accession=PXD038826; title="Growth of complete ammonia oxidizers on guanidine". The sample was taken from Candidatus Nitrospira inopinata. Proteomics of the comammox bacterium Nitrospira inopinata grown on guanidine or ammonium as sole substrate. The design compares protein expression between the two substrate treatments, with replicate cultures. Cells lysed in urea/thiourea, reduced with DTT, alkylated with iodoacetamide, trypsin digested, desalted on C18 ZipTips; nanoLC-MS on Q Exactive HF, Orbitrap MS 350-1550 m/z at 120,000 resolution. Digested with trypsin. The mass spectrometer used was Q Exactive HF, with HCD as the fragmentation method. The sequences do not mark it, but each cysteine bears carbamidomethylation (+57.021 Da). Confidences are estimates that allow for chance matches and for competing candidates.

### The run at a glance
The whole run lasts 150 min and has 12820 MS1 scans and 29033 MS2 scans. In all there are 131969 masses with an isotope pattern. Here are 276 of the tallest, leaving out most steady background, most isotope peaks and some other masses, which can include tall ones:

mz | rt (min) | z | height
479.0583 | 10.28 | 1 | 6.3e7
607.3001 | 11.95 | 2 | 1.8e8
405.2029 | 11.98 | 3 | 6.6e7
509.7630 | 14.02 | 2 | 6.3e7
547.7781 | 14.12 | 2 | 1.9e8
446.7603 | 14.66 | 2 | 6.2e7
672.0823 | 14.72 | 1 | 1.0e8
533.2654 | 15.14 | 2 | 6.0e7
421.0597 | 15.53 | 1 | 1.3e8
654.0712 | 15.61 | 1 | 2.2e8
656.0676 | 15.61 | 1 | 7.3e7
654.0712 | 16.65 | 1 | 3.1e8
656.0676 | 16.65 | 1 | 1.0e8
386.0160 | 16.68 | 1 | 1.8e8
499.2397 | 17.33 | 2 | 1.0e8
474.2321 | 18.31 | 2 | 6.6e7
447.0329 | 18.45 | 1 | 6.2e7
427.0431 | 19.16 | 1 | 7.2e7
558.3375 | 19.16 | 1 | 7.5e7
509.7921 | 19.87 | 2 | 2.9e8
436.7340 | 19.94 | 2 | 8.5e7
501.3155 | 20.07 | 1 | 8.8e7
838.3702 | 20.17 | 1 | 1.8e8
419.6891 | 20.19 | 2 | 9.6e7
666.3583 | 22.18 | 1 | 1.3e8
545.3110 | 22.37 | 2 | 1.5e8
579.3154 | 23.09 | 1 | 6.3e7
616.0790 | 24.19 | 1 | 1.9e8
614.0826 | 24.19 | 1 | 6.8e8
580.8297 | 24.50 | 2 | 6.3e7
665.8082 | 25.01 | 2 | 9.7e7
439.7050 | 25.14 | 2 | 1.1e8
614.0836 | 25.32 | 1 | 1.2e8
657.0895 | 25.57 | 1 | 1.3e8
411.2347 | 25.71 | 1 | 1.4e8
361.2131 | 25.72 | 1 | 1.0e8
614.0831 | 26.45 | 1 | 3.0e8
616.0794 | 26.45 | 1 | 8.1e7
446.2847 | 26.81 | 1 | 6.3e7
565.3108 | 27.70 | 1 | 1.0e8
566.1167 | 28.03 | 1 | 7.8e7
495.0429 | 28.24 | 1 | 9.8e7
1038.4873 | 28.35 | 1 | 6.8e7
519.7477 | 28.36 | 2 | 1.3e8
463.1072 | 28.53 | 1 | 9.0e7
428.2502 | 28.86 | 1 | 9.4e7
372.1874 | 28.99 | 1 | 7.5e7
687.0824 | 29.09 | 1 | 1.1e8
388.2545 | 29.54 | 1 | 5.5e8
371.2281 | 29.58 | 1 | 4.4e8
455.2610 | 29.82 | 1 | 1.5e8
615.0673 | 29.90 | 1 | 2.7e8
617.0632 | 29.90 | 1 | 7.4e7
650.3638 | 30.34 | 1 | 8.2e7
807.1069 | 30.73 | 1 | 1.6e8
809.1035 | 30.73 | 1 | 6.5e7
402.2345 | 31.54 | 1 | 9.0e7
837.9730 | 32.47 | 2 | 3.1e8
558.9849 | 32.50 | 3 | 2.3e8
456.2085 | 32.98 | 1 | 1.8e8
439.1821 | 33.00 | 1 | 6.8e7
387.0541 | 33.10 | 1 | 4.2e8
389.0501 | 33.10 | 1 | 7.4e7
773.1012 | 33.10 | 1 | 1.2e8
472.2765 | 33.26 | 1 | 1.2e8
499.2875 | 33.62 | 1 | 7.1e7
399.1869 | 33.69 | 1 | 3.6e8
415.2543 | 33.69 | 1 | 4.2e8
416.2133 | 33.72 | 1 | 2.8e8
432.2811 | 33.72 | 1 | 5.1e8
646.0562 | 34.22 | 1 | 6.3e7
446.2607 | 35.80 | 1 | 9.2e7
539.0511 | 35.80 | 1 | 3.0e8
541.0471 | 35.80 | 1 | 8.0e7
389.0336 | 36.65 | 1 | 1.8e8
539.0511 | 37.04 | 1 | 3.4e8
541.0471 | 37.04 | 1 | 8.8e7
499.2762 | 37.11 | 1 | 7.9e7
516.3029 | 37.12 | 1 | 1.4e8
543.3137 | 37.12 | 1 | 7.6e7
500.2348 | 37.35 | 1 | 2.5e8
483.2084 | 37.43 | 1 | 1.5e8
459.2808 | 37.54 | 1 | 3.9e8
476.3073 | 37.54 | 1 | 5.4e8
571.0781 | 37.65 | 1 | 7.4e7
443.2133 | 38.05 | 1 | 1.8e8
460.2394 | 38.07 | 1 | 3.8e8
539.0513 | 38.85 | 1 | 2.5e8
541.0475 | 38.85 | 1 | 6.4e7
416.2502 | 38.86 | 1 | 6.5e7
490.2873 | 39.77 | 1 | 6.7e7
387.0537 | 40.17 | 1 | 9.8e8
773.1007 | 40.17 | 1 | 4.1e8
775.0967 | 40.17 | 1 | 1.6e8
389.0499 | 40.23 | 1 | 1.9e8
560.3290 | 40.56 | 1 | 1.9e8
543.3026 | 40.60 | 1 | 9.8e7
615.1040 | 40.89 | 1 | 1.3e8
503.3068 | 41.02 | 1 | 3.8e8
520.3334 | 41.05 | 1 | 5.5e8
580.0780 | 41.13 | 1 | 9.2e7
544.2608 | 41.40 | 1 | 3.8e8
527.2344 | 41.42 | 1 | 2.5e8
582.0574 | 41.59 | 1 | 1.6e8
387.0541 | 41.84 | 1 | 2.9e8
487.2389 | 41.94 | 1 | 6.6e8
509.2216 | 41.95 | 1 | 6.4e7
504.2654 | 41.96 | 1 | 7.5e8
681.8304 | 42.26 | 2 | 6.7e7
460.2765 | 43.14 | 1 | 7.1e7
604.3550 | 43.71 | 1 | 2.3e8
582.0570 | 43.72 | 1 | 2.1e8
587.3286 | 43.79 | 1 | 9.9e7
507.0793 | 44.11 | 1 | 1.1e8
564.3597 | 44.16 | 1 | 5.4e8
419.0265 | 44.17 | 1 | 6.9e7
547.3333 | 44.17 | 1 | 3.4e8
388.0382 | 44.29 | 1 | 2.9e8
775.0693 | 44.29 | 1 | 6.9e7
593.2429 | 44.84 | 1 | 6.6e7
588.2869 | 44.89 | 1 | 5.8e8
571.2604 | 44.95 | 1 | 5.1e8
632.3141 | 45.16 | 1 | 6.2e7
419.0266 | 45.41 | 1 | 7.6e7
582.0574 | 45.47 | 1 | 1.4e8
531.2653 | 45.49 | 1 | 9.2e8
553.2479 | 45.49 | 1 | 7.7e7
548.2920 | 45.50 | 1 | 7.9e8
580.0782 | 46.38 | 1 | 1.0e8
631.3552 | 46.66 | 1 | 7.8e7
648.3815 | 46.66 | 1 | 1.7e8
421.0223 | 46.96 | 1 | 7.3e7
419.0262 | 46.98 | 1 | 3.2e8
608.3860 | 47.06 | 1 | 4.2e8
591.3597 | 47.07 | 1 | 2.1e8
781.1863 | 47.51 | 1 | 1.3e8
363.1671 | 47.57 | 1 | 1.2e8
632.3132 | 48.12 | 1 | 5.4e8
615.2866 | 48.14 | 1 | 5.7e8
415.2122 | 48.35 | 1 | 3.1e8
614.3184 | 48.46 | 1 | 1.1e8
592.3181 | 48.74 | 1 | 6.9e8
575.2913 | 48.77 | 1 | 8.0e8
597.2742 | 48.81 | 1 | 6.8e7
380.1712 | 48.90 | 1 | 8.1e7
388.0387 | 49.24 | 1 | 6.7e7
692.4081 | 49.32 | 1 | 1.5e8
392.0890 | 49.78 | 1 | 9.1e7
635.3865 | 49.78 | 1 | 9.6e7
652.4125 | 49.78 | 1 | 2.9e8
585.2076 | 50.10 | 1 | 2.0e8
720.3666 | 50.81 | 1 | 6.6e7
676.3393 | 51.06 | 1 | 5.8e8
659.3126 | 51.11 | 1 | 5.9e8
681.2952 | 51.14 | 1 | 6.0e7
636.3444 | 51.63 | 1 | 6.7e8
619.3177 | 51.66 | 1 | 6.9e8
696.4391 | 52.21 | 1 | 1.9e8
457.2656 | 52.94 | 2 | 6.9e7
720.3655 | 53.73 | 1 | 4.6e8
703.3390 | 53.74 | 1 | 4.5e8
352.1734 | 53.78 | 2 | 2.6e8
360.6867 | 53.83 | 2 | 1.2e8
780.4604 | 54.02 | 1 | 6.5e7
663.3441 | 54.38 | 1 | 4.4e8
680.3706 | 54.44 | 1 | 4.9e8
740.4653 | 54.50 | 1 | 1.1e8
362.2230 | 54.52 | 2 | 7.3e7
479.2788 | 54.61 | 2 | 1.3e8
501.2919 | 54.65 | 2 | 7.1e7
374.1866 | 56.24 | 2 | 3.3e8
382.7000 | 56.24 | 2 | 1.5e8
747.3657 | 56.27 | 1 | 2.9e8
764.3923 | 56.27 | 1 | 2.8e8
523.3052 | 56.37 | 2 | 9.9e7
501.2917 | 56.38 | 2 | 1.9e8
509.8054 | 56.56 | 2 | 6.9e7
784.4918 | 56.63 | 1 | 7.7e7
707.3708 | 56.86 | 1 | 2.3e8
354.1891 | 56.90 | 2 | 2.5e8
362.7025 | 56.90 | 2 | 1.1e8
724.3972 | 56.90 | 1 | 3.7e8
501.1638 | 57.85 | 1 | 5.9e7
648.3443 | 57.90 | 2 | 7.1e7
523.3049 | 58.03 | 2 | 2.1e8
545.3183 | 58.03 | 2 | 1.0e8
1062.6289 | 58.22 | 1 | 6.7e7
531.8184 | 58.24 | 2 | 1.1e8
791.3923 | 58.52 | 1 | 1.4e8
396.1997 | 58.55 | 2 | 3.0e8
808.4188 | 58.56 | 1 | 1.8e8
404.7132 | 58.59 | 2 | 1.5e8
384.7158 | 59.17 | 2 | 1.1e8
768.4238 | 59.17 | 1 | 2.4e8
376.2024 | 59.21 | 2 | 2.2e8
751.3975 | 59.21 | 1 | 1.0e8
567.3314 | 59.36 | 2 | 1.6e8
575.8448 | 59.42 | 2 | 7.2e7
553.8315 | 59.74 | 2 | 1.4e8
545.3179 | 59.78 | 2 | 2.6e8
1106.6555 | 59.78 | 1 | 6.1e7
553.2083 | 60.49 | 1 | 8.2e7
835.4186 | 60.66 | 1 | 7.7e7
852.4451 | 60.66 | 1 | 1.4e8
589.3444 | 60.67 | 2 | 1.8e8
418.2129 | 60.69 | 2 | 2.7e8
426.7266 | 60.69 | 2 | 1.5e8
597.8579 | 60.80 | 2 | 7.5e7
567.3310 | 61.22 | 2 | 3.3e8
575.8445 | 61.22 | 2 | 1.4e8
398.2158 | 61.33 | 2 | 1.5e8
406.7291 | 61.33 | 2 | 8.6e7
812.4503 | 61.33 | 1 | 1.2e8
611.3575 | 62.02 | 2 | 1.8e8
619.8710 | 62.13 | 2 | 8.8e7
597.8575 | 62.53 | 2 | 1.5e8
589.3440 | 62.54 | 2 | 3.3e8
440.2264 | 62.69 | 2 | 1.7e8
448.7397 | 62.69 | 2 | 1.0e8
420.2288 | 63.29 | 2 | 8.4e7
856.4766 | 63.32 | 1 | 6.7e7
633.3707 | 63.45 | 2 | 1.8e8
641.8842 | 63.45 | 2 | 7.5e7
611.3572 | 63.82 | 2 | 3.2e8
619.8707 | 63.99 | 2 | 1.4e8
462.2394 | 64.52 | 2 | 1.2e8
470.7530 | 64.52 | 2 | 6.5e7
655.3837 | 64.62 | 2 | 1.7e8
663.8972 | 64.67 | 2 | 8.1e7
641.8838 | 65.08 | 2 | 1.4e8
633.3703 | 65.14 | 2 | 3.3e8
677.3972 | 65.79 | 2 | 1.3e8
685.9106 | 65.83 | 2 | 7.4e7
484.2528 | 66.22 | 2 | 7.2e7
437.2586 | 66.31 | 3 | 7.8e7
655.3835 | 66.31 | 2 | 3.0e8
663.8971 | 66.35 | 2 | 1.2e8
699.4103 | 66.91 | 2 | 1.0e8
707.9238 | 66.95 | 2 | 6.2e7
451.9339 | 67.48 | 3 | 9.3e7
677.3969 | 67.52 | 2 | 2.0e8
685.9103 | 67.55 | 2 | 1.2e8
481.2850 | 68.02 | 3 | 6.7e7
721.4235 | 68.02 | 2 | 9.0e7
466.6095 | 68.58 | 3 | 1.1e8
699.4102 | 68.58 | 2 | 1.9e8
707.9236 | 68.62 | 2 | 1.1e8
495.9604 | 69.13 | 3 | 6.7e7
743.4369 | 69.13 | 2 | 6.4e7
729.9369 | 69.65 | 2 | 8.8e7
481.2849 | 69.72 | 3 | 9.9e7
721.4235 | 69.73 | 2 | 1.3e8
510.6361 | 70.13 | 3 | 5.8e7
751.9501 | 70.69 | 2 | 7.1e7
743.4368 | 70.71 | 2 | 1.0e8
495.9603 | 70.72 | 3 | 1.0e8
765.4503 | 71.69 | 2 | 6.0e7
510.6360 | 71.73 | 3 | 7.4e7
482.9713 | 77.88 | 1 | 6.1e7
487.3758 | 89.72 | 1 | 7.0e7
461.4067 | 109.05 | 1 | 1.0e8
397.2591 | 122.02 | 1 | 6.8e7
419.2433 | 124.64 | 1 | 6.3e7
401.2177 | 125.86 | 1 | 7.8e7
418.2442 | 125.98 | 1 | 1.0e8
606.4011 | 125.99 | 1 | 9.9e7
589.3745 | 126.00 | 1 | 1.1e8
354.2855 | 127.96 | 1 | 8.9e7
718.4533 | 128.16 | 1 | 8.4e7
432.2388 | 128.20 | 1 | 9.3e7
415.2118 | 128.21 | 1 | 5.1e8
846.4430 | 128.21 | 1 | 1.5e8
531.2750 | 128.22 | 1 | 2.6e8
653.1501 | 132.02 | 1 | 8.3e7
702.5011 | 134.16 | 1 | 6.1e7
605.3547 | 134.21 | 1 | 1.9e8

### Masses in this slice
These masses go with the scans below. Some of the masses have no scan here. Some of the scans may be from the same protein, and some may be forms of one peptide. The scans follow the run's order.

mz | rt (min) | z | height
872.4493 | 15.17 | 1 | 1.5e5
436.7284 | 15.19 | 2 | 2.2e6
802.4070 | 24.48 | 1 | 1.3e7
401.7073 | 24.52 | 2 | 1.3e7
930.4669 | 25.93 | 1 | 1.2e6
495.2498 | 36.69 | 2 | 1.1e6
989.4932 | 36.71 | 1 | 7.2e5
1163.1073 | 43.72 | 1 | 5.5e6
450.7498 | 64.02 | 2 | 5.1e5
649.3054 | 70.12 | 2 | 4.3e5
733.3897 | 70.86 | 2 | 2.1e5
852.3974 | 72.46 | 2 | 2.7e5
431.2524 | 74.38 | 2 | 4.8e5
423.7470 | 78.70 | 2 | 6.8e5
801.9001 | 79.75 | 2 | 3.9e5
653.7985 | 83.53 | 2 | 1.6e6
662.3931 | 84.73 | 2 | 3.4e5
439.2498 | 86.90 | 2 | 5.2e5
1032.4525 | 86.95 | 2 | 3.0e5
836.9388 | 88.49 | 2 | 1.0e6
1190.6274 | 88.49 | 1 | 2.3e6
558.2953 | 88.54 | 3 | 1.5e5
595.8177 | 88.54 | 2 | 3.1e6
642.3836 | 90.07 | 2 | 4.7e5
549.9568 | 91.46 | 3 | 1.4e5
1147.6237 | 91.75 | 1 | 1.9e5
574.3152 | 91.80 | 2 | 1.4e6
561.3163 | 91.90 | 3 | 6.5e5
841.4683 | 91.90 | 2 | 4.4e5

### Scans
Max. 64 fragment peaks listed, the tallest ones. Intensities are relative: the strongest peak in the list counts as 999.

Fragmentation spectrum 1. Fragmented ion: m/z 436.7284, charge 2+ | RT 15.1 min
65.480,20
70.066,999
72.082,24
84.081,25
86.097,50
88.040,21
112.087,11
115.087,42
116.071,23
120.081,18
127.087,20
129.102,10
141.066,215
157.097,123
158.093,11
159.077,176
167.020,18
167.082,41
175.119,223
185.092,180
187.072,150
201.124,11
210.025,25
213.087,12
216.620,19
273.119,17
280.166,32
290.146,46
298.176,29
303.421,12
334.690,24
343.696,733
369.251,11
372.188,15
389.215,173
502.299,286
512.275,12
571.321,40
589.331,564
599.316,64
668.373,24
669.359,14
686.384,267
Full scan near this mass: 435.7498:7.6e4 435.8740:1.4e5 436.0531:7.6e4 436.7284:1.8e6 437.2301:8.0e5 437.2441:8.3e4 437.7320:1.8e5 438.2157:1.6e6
Assignments: 70.066 [P immonium]; 72.082 [V immonium]; 86.097 [L/I immonium]; 88.040 [D immonium]; 112.087 [R-NH3 immonium]; 157.097 [internal-PS-CO]; 158.093 [y1-NH3+]; 159.077 [a2+]; 167.082 [internal-PS-H2O]; 175.119 [y1+]; 185.092 [internal-PS]; 187.072 [b2+]; 201.124 [internal-SL]; 213.087 [internal-DP]; 273.119 [y2-NH3+]; 280.166 [internal-PSL-H2O]; 290.146 [y2+]; 298.176 [internal-PSL]; 334.690 [y6-H2O++]; 343.696 [y6++]; 372.188 [y3-NH3+]; 389.215 [y3+]; 502.299 [y4+]; 512.275 [internal-PSLVD]; 571.321 [y5-H2O+]; 589.331 [y5+]; 668.373 [y6-H2O+]; 669.359 [y6-NH3+]; 686.384 [y6+]
Proposed peptide: ADPSLVDR
Conf.: almost certain
Other candidates: none in contention
Protein: ABC transporter, periplasmic binding component, Fe3+ transport system (fbpA, A0A0S4KUN7, Candidatus Nitrospira)

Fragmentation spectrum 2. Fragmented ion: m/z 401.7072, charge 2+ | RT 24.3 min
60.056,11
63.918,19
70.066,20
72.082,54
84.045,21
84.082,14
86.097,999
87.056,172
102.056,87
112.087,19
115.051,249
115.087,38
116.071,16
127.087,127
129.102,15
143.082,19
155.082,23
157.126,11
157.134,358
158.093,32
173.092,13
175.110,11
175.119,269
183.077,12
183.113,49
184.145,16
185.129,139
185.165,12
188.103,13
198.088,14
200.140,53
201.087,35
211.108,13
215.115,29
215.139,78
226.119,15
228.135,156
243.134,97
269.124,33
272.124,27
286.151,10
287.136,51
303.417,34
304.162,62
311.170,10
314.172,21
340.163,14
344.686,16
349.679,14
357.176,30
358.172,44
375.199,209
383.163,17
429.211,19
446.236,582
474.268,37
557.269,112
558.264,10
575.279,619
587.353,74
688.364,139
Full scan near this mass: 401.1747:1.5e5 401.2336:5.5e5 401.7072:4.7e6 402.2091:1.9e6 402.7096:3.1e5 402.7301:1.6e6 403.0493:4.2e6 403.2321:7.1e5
Assignments: 84.045 [E-H2O immonium]; 86.097 [L/I immonium]; 87.056 [a1+]; 102.056 [E immonium]; 112.087 [R-NH3 immonium]; 115.051 [b1+]; 115.087 [internal-AA-CO]; 143.082 [internal-AA]; 158.093 [y1-NH3+]; 173.092 [internal-EA-CO]; 175.119 [y1+]; 183.077 [internal-EA-H2O]; 200.140 [a2+]; 201.087 [internal-EA]; 215.139 [internal-LE-CO]; 228.135 [b2+]; 243.134 [internal-LE]; 272.124 [internal-EAA]; 286.151 [y2-H2O+]; 287.136 [y2-NH3+]; 304.162 [y2+]; 314.172 [internal-LEA]; 344.686 [y6++]; 357.176 [b3+]; 358.172 [y3-NH3+]; 375.199 [y3+]; 429.211 [y4-NH3+]; 446.236 [y4+]; 557.269 [y5-H2O+]; 575.279 [y5+]; 688.364 [y6+]
Proposed peptide: (carb)-ALEAAER
Conf.: highly likely
Other candidates: none in contention
Protein: Putative Ferredoxin-NADP(+) reductase (NITINOP_2791, A0A0S4KTH1, Candidatus Nitrospira)

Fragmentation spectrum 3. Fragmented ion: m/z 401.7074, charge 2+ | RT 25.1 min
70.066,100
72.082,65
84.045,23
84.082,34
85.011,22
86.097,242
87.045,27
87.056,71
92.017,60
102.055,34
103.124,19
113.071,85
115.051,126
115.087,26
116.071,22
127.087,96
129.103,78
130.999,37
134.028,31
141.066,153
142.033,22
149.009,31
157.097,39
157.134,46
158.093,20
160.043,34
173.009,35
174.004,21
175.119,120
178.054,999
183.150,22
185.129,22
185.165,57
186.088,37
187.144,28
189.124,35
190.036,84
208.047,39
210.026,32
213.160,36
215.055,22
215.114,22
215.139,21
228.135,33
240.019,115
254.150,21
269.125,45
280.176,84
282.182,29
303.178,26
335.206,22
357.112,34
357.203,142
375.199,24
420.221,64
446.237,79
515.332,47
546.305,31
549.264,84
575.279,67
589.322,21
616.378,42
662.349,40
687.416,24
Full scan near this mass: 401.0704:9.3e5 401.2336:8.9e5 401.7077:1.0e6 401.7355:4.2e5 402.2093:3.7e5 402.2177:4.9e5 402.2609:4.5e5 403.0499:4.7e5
The same precursor as scan 2. Shared peaks include that scan's b1+, b2+, y1+, y3+, y4+ and y5+.
Assignments: 84.045 [E-H2O immonium]; 86.097 [L/I immonium]; 87.056 [a1+]; 102.055 [E immonium]; 115.051 [b1+]; 158.093 [y1-NH3+]; 175.119 [y1+]; 228.135 [b2+]; 375.199 [y3+]; 446.237 [y4+]; 575.279 [y5+]
Proposed peptide: (carb)-ALEAAER
Conf.: more likely than not
Other candidates: none in contention
Protein: Putative Ferredoxin-NADP(+) reductase (NITINOP_2791, A0A0S4KTH1, Candidatus Nitrospira), if the peptide is right

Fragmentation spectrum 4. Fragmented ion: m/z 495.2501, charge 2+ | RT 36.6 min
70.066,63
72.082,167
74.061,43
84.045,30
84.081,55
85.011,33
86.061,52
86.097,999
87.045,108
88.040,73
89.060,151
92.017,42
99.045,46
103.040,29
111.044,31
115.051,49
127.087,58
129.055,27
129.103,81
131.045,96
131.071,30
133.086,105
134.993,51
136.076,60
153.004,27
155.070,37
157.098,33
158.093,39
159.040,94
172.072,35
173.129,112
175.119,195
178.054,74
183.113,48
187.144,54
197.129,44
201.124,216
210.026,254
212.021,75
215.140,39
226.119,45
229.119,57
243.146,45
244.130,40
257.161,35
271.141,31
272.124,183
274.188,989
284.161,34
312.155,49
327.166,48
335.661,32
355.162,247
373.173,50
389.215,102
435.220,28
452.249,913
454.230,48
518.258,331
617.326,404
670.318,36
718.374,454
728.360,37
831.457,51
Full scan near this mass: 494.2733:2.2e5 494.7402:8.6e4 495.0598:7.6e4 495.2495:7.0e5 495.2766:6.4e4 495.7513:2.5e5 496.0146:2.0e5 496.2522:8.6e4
Assignments: 72.082 [V immonium]; 74.061 [T immonium]; 84.045 [E-H2O immonium]; 86.097 [L/I immonium]; 88.040 [D immonium]; 131.045 [a1+]; 158.093 [y1-NH3+]; 159.040 [b1+]; 173.129 [internal-TV-CO]; 175.119 [y1+]; 183.113 [internal-TV-H2O]; 187.144 [internal-LT-CO]; 197.129 [internal-LT-H2O]; 201.124 [internal-TV]; 215.140 [internal-LT]; 229.119 [internal-VE]; 244.130 [a2+]; 257.161 [y2-NH3+]; 272.124 [b2+]; 274.188 [y2+]; 355.162 [b3-H2O+]; 373.173 [b3+]; 389.215 [y3+]; 454.230 [b4-H2O+]; 518.258 [y4+]; 617.326 [y5+]; 718.374 [y6+]; 831.457 [y7+]
Proposed peptide: (carb)-DLTVEDVR
Conf.: highly likely
Other candidates: none in contention
Protein: Putative Ferredoxin-NADP(+) reductase (NITINOP_2791, A0A0S4KTH1, Candidatus Nitrospira)

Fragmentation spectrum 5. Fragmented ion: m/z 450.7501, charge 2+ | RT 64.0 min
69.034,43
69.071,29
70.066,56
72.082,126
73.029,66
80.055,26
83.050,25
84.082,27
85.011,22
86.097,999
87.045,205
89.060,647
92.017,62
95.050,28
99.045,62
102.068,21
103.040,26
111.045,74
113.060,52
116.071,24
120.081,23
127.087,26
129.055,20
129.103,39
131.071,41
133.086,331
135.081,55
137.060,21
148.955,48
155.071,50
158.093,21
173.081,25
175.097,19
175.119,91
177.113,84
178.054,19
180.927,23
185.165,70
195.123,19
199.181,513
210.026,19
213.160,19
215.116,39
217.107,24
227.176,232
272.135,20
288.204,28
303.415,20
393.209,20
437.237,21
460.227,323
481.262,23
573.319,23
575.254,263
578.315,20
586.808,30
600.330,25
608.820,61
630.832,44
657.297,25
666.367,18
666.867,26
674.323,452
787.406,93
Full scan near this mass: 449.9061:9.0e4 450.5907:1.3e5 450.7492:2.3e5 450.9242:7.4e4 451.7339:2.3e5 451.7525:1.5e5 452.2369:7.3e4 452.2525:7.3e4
Assignments: 72.082 [V immonium]; 86.097 [L/I immonium]; 158.093 [y1-NH3+]; 175.119 [y1+]; 185.165 [internal-LV-CO]; 199.181 [a2+]; 213.160 [internal-LV]; 227.176 [b2+]; 272.135 [y2-NH3+]; 460.227 [y4+]; 575.254 [y5+]; 657.297 [y6-NH3+]; 674.323 [y6+]; 787.406 [y7+]
Proposed peptide: ILVDGNNR
Conf.: almost certain
Other candidates: none in contention
Protein: Putative Ferredoxin-NADP(+) reductase (NITINOP_2791, A0A0S4KTH1, Candidatus Nitrospira)

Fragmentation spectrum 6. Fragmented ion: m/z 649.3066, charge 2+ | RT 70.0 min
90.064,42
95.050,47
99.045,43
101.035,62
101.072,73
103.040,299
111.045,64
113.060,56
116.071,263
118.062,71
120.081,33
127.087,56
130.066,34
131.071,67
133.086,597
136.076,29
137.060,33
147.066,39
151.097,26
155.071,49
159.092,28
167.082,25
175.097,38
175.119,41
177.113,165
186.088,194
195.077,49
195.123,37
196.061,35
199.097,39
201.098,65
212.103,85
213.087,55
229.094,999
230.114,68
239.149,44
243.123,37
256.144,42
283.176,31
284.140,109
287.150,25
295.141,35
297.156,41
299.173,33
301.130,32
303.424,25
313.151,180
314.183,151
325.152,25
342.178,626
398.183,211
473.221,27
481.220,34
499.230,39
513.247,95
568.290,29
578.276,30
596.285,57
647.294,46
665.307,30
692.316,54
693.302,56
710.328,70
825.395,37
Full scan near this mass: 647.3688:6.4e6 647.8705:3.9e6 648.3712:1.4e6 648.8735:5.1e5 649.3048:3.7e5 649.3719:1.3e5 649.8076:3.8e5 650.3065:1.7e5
Assignments: 101.035 [b1+]; 101.072 [Q immonium]; 116.071 [y1+]; 159.092 [W immonium]; 201.098 [a2+]; 212.103 [y2-H2O+]; 213.087 [y2-NH3+]; 229.094 [b2+]; 230.114 [y2+]; 256.144 [internal-PW-CO]; 284.140 [internal-PW]; 295.141 [internal-PNT-H2O]; 301.130 [internal-WN]; 313.151 [internal-PNT]; 314.183 [a3+]; 325.152 [b3-NH3+]; 342.178 [b3+]; 398.183 [y3-H2O+]; 473.221 [b4+]; 499.230 [internal-NTPW]; 513.247 [y4+]; 596.285 [y5-H2O+]; 710.328 [y6-H2O+]; 825.395 [y7+]
Proposed peptide: (carb)-GQLMPNTPWNP
Conf.: highly likely
Other candidates: none in contention
Protein: Copper-containing nitrite reductase (nirK, A0A0S4KZR4, Candidatus Nitrospira)

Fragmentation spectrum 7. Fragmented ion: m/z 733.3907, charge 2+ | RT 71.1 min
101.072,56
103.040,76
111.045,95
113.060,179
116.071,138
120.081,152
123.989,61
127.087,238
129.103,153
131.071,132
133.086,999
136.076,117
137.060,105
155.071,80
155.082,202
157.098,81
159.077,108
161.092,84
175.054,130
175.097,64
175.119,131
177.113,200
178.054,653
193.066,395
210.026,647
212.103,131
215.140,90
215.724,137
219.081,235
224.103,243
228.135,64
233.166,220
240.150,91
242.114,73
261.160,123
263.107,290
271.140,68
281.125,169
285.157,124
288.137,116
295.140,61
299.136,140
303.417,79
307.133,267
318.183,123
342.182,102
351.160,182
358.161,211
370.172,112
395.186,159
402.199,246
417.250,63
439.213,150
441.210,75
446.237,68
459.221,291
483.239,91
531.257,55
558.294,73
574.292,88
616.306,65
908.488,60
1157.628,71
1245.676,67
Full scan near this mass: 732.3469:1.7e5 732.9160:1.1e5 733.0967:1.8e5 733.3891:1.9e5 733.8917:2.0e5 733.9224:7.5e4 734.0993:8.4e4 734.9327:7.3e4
Assignments: 101.072 [Q immonium]; 120.081 [F immonium]; 136.076 [Y immonium]; 161.092 [y2+]; 233.166 [a2+]; 261.160 [b2+]; 318.183 [b3+]; 402.199 [y5+]; 417.250 [b4+]; 441.210 [y6-H2O+]; 459.221 [y6+]; 558.294 [y7+]; 908.488 [b8+]
Proposed peptide: FIGVQTYVVGPGSAA
Conf.: highly likely
Other candidates: none in contention
Protein: Copper-containing nitrite reductase (nirK, A0A0S4KZR4, Candidatus Nitrospira)

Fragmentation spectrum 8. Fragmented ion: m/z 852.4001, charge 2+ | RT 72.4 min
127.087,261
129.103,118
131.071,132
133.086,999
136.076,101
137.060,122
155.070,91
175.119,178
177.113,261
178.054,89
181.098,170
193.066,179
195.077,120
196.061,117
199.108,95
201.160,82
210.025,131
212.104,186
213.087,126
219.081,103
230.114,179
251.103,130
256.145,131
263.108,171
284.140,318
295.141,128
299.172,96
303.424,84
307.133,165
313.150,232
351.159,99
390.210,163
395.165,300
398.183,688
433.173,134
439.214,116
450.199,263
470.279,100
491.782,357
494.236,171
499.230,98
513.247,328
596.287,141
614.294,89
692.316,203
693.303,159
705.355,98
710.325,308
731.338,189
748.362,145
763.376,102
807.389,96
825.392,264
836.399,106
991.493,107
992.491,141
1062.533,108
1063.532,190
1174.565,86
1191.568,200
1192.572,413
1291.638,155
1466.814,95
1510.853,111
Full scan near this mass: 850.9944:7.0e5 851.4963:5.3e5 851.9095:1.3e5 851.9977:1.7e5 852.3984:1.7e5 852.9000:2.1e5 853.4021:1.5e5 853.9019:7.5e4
Assignments: 136.076 [Y immonium]; 212.104 [y2-H2O+]; 213.087 [y2-NH3+]; 230.114 [y2+]; 251.103 [a2+]; 295.141 [internal-PNT-H2O]; 299.172 [internal-GQL]; 313.150 [internal-PNT]; 398.183 [y3-H2O+]; 433.173 [b3-NH3+]; 450.199 [b3+]; 499.230 [internal-NTPW]; 513.247 [y4+]; 596.287 [internal-PNTPW]; 614.294 [y5+]; 710.325 [y6-H2O+]; 731.338 [b6-NH3+]; 748.362 [b6+]; 825.392 [y7+]
Proposed peptide: DYK(carb)GQLMPNTPWNP
Conf.: less likely
Other candidates: none in contention
Protein: Copper-containing nitrite reductase (nirK, A0A0S4KZR4, Candidatus Nitrospira), if the peptide is right

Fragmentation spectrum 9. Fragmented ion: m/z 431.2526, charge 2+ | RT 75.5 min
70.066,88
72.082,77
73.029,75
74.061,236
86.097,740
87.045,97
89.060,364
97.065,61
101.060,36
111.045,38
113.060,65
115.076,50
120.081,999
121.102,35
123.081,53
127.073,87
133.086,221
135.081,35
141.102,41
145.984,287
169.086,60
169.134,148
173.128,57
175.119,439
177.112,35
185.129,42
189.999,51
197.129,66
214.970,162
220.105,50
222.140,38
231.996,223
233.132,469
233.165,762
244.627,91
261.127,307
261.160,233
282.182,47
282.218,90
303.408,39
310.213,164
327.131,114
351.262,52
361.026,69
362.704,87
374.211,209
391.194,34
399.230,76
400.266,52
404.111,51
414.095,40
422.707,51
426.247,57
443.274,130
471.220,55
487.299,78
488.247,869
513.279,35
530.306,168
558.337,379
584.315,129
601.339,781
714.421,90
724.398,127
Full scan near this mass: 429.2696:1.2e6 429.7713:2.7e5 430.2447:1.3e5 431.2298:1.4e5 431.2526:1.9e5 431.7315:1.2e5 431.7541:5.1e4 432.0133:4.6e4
Assignments: 70.066 [P immonium]; 86.097 [L/I immonium]; 120.081 [F immonium]; 175.119 [y1+]; 185.129 [internal-LA]; 233.165 [a2+]; 261.160 [b2+]; 426.247 [y3-NH3+]; 443.274 [y3+]; 513.279 [y4-NH3+]; 530.306 [y4+]; 584.315 [y5-NH3+]; 601.339 [y5+]; 714.421 [y6+]
Proposed peptide: FLASPK(carb)R
Conf.: highly likely
Other candidates: none in contention
Protein: Putative Ferredoxin-NADP(+) reductase (NITINOP_2791, A0A0S4KTH1, Candidatus Nitrospira)

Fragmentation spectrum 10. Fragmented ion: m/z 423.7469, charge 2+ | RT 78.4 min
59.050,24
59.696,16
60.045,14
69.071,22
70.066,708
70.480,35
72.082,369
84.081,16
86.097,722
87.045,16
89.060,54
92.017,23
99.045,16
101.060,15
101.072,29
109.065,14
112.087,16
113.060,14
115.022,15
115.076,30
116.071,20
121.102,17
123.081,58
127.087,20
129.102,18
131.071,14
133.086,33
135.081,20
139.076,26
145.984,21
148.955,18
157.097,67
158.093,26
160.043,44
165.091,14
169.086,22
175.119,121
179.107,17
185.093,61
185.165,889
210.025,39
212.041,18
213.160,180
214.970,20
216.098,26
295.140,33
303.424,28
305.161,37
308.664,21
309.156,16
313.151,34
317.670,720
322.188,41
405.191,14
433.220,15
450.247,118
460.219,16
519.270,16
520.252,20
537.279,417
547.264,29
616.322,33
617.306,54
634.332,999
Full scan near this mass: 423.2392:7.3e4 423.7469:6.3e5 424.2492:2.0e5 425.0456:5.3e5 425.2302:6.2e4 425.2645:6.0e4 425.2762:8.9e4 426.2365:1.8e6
Assignments: 60.045 [S immonium]; 70.066 [P immonium]; 72.082 [V immonium]; 86.097 [L/I immonium]; 101.072 [Q immonium]; 112.087 [R-NH3 immonium]; 157.097 [internal-PS-CO]; 158.093 [y1-NH3+]; 175.119 [y1+]; 185.093 [internal-PS]; 185.165 [a2+]; 213.160 [b2+]; 216.098 [internal-SQ]; 295.140 [internal-PSQ-H2O]; 305.161 [y2-NH3+]; 308.664 [y5-H2O++]; 309.156 [y5-NH3++]; 313.151 [internal-PSQ]; 317.670 [y5++]; 322.188 [y2+]; 433.220 [y3-NH3+]; 450.247 [y3+]; 460.219 [internal-PSQF]; 519.270 [y4-H2O+]; 520.252 [y4-NH3+]; 537.279 [y4+]; 616.322 [y5-H2O+]; 617.306 [y5-NH3+]; 634.332 [y5+]
Proposed peptide: VIPSQFR
Conf.: more likely than not
Other candidates: none in contention
Protein: ABC transporter, periplasmic binding component, Fe3+ transport system (fbpA, A0A0S4KUN7, Candidatus Nitrospira), if the peptide is right

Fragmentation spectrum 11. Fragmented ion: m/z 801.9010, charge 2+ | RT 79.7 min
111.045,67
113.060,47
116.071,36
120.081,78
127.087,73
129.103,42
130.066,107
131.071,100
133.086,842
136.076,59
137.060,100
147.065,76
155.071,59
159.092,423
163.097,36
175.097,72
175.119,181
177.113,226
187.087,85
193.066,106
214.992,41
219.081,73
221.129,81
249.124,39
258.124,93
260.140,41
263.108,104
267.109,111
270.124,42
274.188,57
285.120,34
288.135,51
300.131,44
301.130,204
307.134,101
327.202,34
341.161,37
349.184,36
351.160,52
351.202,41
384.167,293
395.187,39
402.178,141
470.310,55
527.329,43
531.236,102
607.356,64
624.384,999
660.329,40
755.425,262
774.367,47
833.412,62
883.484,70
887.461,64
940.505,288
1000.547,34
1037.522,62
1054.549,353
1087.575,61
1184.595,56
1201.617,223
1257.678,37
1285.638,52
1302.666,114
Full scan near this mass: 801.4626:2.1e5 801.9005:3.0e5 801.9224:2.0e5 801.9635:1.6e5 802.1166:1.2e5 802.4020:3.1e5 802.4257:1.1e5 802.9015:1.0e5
Assignments: 120.081 [F immonium]; 159.092 [W immonium]; 175.119 [y1+]; 221.129 [internal-TF-CO]; 249.124 [internal-TF]; 260.140 [internal-WT-CO]; 270.124 [internal-WT-H2O]; 274.188 [y2+]; 288.135 [internal-WT]; 300.131 [internal-NGQ]; 301.130 [b2+]; 351.202 [internal-PGPV]; 384.167 [b3-H2O+]; 402.178 [b3+]; 470.310 [y4+]; 527.329 [y5+]; 531.236 [b4-H2O+]; 607.356 [y6-NH3+]; 624.384 [y6+]; 755.425 [y7+]; 883.484 [y8+]; 940.505 [y9+]; 1037.522 [y10-NH3+]; 1054.549 [y10+]; 1184.595 [y11-NH3+]; 1201.617 [y11+]; 1285.638 [y12-NH3+]; 1302.666 [y12+]
Proposed peptide: (carb)-AWTFNGQMPGPVVR
Conf.: highly likely
Other candidates: none in contention
Protein: Copper-containing nitrite reductase (nirK, A0A0S4KZR4, Candidatus Nitrospira)

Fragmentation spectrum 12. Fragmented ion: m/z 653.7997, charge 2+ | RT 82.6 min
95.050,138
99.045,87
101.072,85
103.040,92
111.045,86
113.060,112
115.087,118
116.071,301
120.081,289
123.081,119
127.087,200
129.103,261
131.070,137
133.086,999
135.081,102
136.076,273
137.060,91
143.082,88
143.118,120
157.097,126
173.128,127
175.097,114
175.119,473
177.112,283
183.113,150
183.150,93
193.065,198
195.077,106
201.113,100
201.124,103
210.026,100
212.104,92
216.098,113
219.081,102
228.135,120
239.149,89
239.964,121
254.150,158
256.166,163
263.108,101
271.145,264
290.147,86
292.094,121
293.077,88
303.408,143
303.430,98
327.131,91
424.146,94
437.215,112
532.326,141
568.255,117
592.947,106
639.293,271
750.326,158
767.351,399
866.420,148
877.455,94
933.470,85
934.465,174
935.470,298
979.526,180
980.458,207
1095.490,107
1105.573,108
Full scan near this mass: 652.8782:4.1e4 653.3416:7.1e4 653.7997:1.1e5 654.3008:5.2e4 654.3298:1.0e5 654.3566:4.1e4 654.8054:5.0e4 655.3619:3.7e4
Assignments: 101.072 [Q immonium]; 120.081 [F immonium]; 175.119 [y1+]; 195.077 [b2-NH3+]; 212.104 [b2+]; 290.147 [y2+]; 327.131 [b3+]; 424.146 [b4-NH3+]; 437.215 [y3+]; 568.255 [y4+]; 639.293 [y5+]; 750.326 [y6-NH3+]; 767.351 [y6+]; 866.420 [y7+]; 980.458 [y8+]; 1095.490 [y9+]
Proposed peptide: NPDNVQAMFDR
Conf.: almost certain
Other candidates: none in contention
Protein: Copper-containing nitrite reductase (nirK, A0A0S4KZR4, Candidatus Nitrospira)

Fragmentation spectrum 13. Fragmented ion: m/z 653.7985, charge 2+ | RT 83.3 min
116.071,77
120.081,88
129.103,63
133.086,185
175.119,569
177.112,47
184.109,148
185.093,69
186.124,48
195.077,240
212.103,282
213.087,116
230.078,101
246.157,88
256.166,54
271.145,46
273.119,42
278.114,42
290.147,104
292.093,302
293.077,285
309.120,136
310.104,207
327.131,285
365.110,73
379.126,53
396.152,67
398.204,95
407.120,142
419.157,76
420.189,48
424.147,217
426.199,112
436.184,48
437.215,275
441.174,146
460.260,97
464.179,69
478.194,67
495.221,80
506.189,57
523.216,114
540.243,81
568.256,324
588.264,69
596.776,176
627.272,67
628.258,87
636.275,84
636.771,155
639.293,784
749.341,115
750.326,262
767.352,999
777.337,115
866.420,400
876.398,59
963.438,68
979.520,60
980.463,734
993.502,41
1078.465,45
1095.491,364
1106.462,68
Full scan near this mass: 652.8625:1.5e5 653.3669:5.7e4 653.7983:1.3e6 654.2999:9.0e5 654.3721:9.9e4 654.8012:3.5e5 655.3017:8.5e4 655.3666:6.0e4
Same precursor as scan 12. Recurring here: that scan's y2+, y3+, y4+, y5+, y6+, y7+, y8+ and y9+.
Assignments: 120.081 [F immonium]; 175.119 [y1+]; 184.109 [a2+]; 185.093 [internal-PD-CO]; 195.077 [b2-NH3+]; 212.103 [b2+]; 213.087 [internal-PD]; 230.078 [internal-DN]; 273.119 [y2-NH3+]; 290.147 [y2+]; 309.120 [b3-H2O+]; 310.104 [b3-NH3+]; 327.131 [b3+]; 420.189 [y3-NH3+]; 424.147 [b4-NH3+]; 426.199 [internal-PDNV]; 437.215 [y3+]; 441.174 [b4+]; 523.216 [b5-NH3+]; 540.243 [b5+]; 568.256 [y4+]; 588.264 [y10-NH3++]; 596.776 [y10++]; 639.293 [y5+]; 749.341 [y6-H2O+]; 750.326 [y6-NH3+]; 767.352 [y6+]; 866.420 [y7+]; 963.438 [y8-NH3+]; 980.463 [y8+]; 1078.465 [y9-NH3+]; 1095.491 [y9+]
Proposed peptide: NPDNVQAMFDR
Conf.: almost certain
Other candidates: none in contention
Protein: Copper-containing nitrite reductase (nirK, A0A0S4KZR4, Candidatus Nitrospira)

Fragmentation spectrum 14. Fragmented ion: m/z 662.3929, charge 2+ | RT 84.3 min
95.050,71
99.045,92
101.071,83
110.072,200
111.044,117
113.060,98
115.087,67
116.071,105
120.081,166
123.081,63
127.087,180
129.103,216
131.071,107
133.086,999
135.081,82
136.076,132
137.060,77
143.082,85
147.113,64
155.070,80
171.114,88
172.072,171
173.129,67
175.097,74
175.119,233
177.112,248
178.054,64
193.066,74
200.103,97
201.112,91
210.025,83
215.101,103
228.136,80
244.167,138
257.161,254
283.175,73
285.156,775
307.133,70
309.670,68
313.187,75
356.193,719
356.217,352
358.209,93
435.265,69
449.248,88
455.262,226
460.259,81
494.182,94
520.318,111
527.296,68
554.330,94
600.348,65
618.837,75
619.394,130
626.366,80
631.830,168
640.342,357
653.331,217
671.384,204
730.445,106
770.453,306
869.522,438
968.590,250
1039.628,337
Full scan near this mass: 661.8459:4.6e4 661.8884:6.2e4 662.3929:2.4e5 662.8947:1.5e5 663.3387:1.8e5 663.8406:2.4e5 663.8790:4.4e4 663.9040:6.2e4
Assignments: 129.103 [y1-H2O+]; 147.113 [y1+]; 171.114 [internal-AV]; 172.072 [b2+]; 244.167 [y2+]; 257.161 [a3+]; 285.156 [b3+]; 356.193 [b4+]; 358.209 [y3+]; 435.265 [y8++]; 455.262 [b5+]; 520.318 [y10++]; 554.330 [b6+]; 600.348 [y5+]; 671.384 [y6+]; 770.453 [y7+]; 869.522 [y8+]; 968.590 [y9+]; 1039.628 [y10+]
Proposed peptide: (carb)-GAIAVVVANKNPK
Conf.: more likely than not
Other candidates: none in contention
Protein: Copper-containing nitrite reductase (nirK, A0A0S4KZR4, Candidatus Nitrospira), if the peptide is right

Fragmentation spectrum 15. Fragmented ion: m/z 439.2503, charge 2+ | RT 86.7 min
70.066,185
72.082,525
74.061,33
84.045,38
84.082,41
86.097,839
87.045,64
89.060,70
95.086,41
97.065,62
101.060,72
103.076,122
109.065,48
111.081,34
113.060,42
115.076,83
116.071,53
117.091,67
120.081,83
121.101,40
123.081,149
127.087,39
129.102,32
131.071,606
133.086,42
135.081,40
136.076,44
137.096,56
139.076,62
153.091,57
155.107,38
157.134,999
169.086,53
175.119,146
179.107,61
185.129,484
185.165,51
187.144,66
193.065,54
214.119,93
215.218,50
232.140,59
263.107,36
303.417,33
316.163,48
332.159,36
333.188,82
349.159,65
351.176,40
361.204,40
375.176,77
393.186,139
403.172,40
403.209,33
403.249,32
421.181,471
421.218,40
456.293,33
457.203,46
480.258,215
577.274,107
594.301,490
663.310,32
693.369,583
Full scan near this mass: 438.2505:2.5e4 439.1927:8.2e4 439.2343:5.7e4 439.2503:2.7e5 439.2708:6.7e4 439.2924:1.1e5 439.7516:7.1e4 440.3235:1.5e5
Assignments: 72.082 [V immonium]; 74.061 [T immonium]; 86.097 [L/I immonium]; 120.081 [F immonium]; 157.134 [a2+]; 175.119 [y1+]; 185.129 [b2+]; 214.119 [internal-VN]; 232.140 [y2+]; 316.163 [y3-NH3+]; 333.188 [y3+]; 480.258 [y4+]; 577.274 [y5-NH3+]; 594.301 [y5+]; 693.369 [y6+]
Proposed peptide: AIVNFTGR
Conf.: almost certain
Other candidates: none in contention
Protein: Uncharacterized protein (NITINOP_1606, A0A0S4KRE2, Candidatus Nitrospira)

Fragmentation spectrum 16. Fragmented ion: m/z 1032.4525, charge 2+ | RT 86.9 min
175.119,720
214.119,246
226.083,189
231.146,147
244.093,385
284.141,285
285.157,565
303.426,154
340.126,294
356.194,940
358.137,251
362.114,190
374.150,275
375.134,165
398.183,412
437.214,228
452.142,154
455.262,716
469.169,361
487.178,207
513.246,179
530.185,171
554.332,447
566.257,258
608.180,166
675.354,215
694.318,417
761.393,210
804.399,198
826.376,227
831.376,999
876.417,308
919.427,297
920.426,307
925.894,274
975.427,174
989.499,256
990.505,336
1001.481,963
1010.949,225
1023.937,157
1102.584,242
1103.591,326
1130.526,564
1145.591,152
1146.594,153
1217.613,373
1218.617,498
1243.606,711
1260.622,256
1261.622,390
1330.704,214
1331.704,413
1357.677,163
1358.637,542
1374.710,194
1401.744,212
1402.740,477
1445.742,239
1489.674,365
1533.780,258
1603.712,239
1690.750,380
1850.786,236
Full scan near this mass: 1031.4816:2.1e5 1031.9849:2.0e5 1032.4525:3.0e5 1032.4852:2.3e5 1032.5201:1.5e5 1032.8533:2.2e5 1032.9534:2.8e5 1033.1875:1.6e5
Assignments: 175.119 [y1+]; 214.119 [b2+]; 362.114 [internal-CSN]; 374.150 [b3+]; 437.214 [y3+]; 566.257 [y4+]; 694.318 [y5+]; 831.376 [y6+]; 925.894 [y15++]; 975.427 [y16++]; 1001.481 [y8+]; 1023.937 [parent-NH3++]; 1130.526 [y9+]; 1243.606 [y10+]; 1358.637 [y11+]; 1489.674 [y12+]; 1603.712 [y13+]; 1690.750 [y14+]; 1850.786 [y15+]
Proposed peptide: (carb)-AVCSNMDLEGIHQEFDR
Conf.: highly likely
Other candidates: none in contention
Protein: Putative Ferredoxin-NADP(+) reductase (NITINOP_2791, A0A0S4KTH1, Candidatus Nitrospira)

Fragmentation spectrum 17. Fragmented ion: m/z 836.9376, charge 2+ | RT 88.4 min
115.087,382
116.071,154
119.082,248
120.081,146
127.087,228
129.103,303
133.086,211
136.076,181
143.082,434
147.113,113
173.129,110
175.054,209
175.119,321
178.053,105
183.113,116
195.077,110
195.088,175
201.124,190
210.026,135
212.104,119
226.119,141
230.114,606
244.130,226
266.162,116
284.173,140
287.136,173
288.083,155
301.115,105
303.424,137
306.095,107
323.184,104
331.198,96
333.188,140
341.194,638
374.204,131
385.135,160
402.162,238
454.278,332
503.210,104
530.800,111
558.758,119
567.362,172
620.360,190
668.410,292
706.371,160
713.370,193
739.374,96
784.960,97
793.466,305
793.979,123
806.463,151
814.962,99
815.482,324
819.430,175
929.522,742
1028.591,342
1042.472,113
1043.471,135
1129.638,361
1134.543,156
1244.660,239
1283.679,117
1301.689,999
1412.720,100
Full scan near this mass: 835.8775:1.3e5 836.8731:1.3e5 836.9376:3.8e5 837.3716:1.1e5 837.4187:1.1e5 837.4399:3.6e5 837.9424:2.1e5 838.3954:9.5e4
Assignments: 115.087 [a1+]; 120.081 [F immonium]; 129.103 [y1-H2O+]; 143.082 [b1+]; 147.113 [y1+]; 173.129 [internal-TV-CO]; 183.113 [internal-TV-H2O]; 195.088 [internal-GH]; 201.124 [internal-TV]; 212.104 [internal-TQ-H2O]; 226.119 [b2-H2O+]; 230.114 [internal-TQ]; 244.130 [b2+]; 266.162 [y2-H2O+]; 284.173 [y2+]; 287.136 [internal-TQG]; 301.115 [internal-QGD]; 323.184 [y3-H2O+]; 341.194 [y3+]; 402.162 [internal-TQGD]; 454.278 [y4+]; 567.362 [y5+]; 668.410 [y6+]; 706.371 [y13-H2O++]; 815.482 [y7+]; 929.522 [y8+]; 1028.591 [y9+]; 1129.638 [y10+]; 1244.660 [y11+]; 1283.679 [y12-H2O+]; 1301.689 [y12+]; 1412.720 [y13-NH3+]
Proposed peptide: (carb)-VTQGDTVNFTLIGHK
Conf.: highly likely
Other candidates: none in contention
Protein: Copper-containing nitrite reductase (nirK, A0A0S4KZR4, Candidatus Nitrospira)

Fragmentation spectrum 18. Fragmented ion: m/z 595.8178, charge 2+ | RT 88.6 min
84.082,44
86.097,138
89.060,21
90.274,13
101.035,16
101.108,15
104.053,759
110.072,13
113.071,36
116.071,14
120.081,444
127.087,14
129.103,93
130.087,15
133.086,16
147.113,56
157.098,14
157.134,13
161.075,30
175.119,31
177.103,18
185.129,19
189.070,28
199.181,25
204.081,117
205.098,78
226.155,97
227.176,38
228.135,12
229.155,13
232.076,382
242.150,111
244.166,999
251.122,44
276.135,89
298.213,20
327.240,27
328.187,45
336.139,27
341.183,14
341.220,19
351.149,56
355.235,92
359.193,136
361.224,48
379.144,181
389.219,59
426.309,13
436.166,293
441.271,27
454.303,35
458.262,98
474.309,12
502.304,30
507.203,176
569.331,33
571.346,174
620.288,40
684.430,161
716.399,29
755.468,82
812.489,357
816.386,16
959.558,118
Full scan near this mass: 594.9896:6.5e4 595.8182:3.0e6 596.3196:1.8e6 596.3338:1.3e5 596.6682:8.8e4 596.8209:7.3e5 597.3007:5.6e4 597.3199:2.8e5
Assignments: 84.082 [K-NH3 immonium]; 86.097 [L/I immonium]; 101.035 [b1+]; 101.108 [K immonium]; 104.053 [M immonium]; 120.081 [F immonium]; 129.103 [y1-H2O+]; 130.087 [y1-NH3+]; 147.113 [y1+]; 157.134 [internal-AI-CO]; 177.103 [internal-FG-CO]; 185.129 [internal-AI]; 199.181 [internal-II-CO]; 204.081 [a2+]; 205.098 [internal-FG]; 226.155 [y2-H2O+]; 227.176 [internal-II]; 232.076 [b2+]; 242.150 [internal-GAI]; 244.166 [y2+]; 276.135 [internal-FGA]; 298.213 [internal-AII]; 328.187 [internal-IVD]; 336.139 [internal-MFG]; 341.183 [y3-H2O+]; 351.149 [a3+]; 355.235 [internal-GAII]; 359.193 [y3+]; 379.144 [b3+]; 389.219 [internal-FGAI]; 436.166 [b4+]; 441.271 [internal-IIVD]; 458.262 [y4+]; 507.203 [b5+]; 571.346 [y5+]; 620.288 [b6+]; 684.430 [y6+]; 755.468 [y7+]; 812.489 [y8+]; 959.558 [y9+]
Proposed peptide: (carb)-GMFGAIIVDPK
Conf.: highly likely
Other candidates: none in contention
Protein: Copper-containing nitrite reductase (nirK, A0A0S4KZR4, Candidatus Nitrospira)

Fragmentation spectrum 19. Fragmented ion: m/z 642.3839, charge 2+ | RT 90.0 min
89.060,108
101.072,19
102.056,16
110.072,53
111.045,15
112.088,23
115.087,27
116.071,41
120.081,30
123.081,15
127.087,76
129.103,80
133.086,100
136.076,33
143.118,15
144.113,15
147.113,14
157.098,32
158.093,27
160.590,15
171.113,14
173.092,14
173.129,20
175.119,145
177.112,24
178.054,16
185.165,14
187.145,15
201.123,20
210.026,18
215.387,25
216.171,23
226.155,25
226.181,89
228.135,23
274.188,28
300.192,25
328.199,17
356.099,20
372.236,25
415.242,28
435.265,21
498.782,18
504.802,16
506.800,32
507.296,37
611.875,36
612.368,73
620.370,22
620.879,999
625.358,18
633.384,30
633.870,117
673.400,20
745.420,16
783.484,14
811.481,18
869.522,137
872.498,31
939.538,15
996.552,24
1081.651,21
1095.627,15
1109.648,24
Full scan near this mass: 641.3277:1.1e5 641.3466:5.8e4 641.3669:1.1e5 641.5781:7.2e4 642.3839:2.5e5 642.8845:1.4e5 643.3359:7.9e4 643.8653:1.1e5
Assignments: 101.072 [Q immonium]; 112.088 [R-NH3 immonium]; 144.113 [a1+]; 158.093 [y1-NH3+]; 175.119 [y1+]; 300.192 [internal-VTV]; 328.199 [y3-NH3+]; 415.242 [b3+]; 435.265 [y8++]; 498.782 [b9++]; 504.802 [y9-NH3++]; 633.870 [parent-NH3++]; 673.400 [y6+]; 783.484 [a7+]; 811.481 [b7+]; 869.522 [y8+]; 939.538 [b8+]; 996.552 [b9+]; 1081.651 [a10+]; 1095.627 [y10-NH3+]; 1109.648 [b10+]
Proposed peptide: K(carb)SRPVTVQGLR
Conf.: highly likely
Other candidates: none in contention
Protein: Putative Ferredoxin-NADP(+) reductase (NITINOP_2791, A0A0S4KTH1, Candidatus Nitrospira)

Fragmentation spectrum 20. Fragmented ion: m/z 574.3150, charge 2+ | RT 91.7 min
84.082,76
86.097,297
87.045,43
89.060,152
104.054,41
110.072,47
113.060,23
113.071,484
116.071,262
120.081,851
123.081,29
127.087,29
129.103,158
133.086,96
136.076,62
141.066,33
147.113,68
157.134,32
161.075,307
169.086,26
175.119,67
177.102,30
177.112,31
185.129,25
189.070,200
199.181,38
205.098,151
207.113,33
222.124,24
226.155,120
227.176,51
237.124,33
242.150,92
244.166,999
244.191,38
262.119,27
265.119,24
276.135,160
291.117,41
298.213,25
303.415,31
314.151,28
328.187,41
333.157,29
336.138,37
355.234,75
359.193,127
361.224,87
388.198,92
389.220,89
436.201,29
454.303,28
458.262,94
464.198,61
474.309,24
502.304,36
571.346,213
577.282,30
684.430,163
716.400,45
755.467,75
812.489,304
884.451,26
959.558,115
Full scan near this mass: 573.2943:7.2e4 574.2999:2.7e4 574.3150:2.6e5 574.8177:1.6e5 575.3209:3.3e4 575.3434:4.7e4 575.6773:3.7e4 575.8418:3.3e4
Relative to scan 18, the neutral mass is about 43.01 Da lighter. Recurring here: scan 18's y2+, y3+, y4+, y5+, y6+, y7+, y8+ and y9+. Shifted by that mass: scan 18's b2+ to 189.070, b3+ to 336.138, b5+ to 464.198, b6+ to 577.282.
Assignments: 84.082 [K-NH3 immonium]; 86.097 [L/I immonium]; 104.054 [M immonium]; 120.081 [F immonium]; 129.103 [y1-H2O+]; 147.113 [y1+]; 157.134 [internal-AI-CO]; 161.075 [a2+]; 177.102 [internal-FG-CO]; 185.129 [internal-AI]; 189.070 [b2+]; 199.181 [internal-II-CO]; 205.098 [internal-FG]; 226.155 [y2-H2O+]; 227.176 [internal-II]; 242.150 [internal-GAI]; 244.166 [y2+]; 276.135 [internal-FGA]; 298.213 [internal-AII]; 328.187 [internal-IVD]; 336.138 [b3+]; 355.234 [internal-GAII]; 359.193 [y3+]; 389.220 [internal-FGAI]; 436.201 [a5+]; 458.262 [y4+]; 464.198 [b5+]; 571.346 [y5+]; 577.282 [b6+]; 684.430 [y6+]; 755.467 [y7+]; 812.489 [y8+]; 959.558 [y9+]
Proposed peptide: GMFGAIIVDPK
Conf.: almost certain
Other candidates: none in contention
Protein: Copper-containing nitrite reductase (nirK, A0A0S4KZR4, Candidatus Nitrospira)

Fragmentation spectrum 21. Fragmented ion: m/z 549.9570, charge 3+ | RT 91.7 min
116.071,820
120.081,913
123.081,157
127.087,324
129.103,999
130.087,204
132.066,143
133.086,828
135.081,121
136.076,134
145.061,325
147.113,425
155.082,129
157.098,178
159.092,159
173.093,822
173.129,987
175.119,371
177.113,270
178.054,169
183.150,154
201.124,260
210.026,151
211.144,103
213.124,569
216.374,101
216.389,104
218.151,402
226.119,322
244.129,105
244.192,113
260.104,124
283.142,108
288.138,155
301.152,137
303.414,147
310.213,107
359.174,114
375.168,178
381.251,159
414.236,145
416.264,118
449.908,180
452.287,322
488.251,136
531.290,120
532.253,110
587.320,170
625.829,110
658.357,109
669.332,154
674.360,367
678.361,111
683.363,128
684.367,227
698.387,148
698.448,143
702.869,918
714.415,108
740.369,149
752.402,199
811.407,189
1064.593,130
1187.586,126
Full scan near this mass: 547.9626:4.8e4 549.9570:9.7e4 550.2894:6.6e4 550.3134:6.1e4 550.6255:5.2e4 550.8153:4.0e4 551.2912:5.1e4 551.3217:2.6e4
Assignments: 120.081 [F immonium]; 129.103 [y1-H2O+]; 130.087 [y1-NH3+]; 145.061 [b1+]; 147.113 [y1+]; 201.124 [y2-NH3+]; 218.151 [y2+]; 226.119 [b2-H2O+]; 244.129 [b2+]; 283.142 [b3-H2O+]; 301.152 [b3+]; 449.908 [y12+++]; 625.829 [y11++]; 674.360 [y12++]; 698.387 [y6+]; 702.869 [y13++]; 752.402 [y14++]; 1064.593 [y9+]
Proposed peptide: (carb)-TVGPGETHKFSFVAK
Conf.: highly likely
Other candidates: none in contention
Protein: Copper-containing nitrite reductase (nirK, A0A0S4KZR4, Candidatus Nitrospira)

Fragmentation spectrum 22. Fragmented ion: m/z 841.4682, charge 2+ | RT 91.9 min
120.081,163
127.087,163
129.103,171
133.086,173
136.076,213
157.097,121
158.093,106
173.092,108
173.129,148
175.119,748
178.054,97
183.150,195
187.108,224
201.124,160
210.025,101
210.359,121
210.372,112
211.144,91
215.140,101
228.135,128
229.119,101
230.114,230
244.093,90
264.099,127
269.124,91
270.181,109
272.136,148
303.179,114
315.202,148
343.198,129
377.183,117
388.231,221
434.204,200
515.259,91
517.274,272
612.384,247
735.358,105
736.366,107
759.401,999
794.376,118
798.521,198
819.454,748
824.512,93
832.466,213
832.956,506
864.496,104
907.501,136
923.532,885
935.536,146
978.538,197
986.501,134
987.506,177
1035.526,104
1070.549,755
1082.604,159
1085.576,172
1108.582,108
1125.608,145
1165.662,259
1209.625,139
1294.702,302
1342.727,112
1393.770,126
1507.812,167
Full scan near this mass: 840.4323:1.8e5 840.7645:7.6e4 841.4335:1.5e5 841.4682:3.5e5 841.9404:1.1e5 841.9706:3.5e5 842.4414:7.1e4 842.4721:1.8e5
Assignments: 158.093 [y1-NH3+]; 173.092 [b2+]; 175.119 [y1+]; 201.124 [internal-DL-CO]; 229.119 [internal-DL]; 230.114 [b3+]; 272.136 [y2-NH3+]; 315.202 [a4+]; 343.198 [b4+]; 388.231 [y3+]; 517.274 [y4+]; 612.384 [b6+]; 759.401 [y6+]; 832.466 [parent-H2O++]; 832.956 [parent-NH3++]; 923.532 [b9+]; 1070.549 [y9+]; 1165.662 [b11+]; 1209.625 [y10-NH3+]; 1294.702 [b12+]; 1393.770 [b13+]; 1507.812 [b14+]
Proposed peptide: TAGLLRPVDLEEVNR
Conf.: almost certain
Other candidates: none in contention
Protein: ABC transporter, periplasmic binding component, Fe3+ transport system (fbpA, A0A0S4KUN7, Candidatus Nitrospira)

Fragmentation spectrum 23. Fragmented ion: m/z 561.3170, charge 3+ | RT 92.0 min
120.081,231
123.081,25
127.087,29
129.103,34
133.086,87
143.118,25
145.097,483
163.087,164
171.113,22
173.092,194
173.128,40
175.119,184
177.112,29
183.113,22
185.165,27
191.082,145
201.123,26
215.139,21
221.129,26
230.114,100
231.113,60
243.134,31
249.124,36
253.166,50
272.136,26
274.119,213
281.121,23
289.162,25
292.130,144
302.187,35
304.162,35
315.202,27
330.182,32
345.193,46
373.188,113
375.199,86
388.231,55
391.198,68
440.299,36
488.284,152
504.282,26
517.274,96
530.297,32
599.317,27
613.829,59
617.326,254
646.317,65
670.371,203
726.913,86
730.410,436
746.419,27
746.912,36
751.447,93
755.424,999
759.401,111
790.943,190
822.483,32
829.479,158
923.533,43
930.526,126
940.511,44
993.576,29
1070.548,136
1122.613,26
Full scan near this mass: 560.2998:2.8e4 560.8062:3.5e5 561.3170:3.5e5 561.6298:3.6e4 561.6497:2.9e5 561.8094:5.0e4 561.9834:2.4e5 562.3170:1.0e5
Same neutral mass as scan 22, in a different charge state and at about the same time. Recurring here: that scan's b2+, b3+, b9+, y1+, y3+, y4+, y6+ and y9+.
Assignments: 143.118 [internal-GL-CO]; 145.097 [a2+]; 171.113 [internal-GL]; 173.092 [b2+]; 175.119 [y1+]; 215.139 [internal-LE-CO]; 230.114 [b3+]; 243.134 [internal-LE]; 272.136 [y2-NH3+]; 289.162 [y2+]; 388.231 [y3+]; 440.299 [internal-GLLR]; 517.274 [y4+]; 613.829 [y10++]; 646.317 [y5+]; 670.371 [y11++]; 726.913 [y12++]; 746.419 [y13-H2O++]; 746.912 [y13-NH3++]; 755.424 [y13++]; 759.401 [y6+]; 790.943 [y14++]; 923.533 [b9+]; 1070.548 [y9+]
Proposed peptide: TAGLLRPVDLEEVNR
Conf.: almost certain
Other candidates: none in contention
Protein: ABC transporter, periplasmic binding component, Fe3+ transport system (fbpA, A0A0S4KUN7, Candidatus Nitrospira)

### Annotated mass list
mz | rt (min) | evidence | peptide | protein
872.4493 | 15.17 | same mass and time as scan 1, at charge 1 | ADPSLVDR | fbpA
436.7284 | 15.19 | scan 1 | ADPSLVDR | fbpA
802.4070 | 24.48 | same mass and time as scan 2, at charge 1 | (carb)-ALEAAER | Putative Ferredoxin-NADP(+) reductase (A0A0S4KTH1)
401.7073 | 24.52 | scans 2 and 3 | (carb)-ALEAAER | Putative Ferredoxin-NADP(+) reductase (A0A0S4KTH1)
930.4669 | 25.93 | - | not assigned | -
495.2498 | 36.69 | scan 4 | (carb)-DLTVEDVR | Putative Ferredoxin-NADP(+) reductase (A0A0S4KTH1)
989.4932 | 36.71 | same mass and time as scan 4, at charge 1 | (carb)-DLTVEDVR | Putative Ferredoxin-NADP(+) reductase (A0A0S4KTH1)
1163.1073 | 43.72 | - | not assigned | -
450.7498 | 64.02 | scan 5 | ILVDGNNR | Putative Ferredoxin-NADP(+) reductase (A0A0S4KTH1)
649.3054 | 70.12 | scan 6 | (carb)-GQLMPNTPWNP | nirK
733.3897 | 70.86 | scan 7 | FIGVQTYVVGPGSAA | nirK
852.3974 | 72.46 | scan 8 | DYK(carb)GQLMPNTPWNP (only a guess) | nirK, if the peptide is right
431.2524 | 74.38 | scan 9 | FLASPK(carb)R | Putative Ferredoxin-NADP(+) reductase (A0A0S4KTH1)
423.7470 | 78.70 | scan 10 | VIPSQFR (uncertain) | fbpA, if the peptide is right
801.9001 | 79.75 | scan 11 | (carb)-AWTFNGQMPGPVVR | nirK
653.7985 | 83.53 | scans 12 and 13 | NPDNVQAMFDR | nirK
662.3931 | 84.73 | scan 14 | (carb)-GAIAVVVANKNPK (uncertain) | nirK, if the peptide is right
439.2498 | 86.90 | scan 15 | AIVNFTGR | Uncharacterized protein (A0A0S4KRE2)
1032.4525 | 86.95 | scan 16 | (carb)-AVCSNMDLEGIHQEFDR | Putative Ferredoxin-NADP(+) reductase (A0A0S4KTH1)
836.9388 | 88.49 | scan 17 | (carb)-VTQGDTVNFTLIGHK | nirK
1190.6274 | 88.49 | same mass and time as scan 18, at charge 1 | (carb)-GMFGAIIVDPK | nirK
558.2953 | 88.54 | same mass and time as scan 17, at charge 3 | (carb)-VTQGDTVNFTLIGHK | nirK
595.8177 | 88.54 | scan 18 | (carb)-GMFGAIIVDPK | nirK
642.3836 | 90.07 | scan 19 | K(carb)SRPVTVQGLR | Putative Ferredoxin-NADP(+) reductase (A0A0S4KTH1)
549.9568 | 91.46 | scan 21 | (carb)-TVGPGETHKFSFVAK | nirK
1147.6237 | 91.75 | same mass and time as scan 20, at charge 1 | GMFGAIIVDPK | nirK
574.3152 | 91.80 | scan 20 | GMFGAIIVDPK | nirK
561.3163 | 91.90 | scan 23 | TAGLLRPVDLEEVNR | fbpA
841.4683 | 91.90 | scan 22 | TAGLLRPVDLEEVNR | fbpA

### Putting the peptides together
- Scans 1, 22 and 23: 2 peptides of ABC transporter, periplasmic binding component, Fe3+ transport system (fbpA, A0A0S4KUN7, Candidatus Nitrospira). These scans cover residues 109-123 and 316-323 of its 353 residues. Scan 10 may belong here too.
- Scans 2, 4, 5, 9, 16 and 19: 6 peptides of Putative Ferredoxin-NADP(+) reductase (NITINOP_2791, A0A0S4KTH1, Candidatus Nitrospira). These scans cover residues 86-93, 194-210, 249-263 and 404-421 of its 450 residues. Scan 3 may belong here too.
- Scans 6, 7, 11, 12, 13, 17, 18, 20 and 21: 7 peptides of Copper-containing nitrite reductase (nirK, A0A0S4KZR4, Candidatus Nitrospira). These scans cover residues 56-84, 108-122, 143-153, 175-185, 252-266 and 307-317 of its 317 residues. Scans 8 and 14 may belong here too.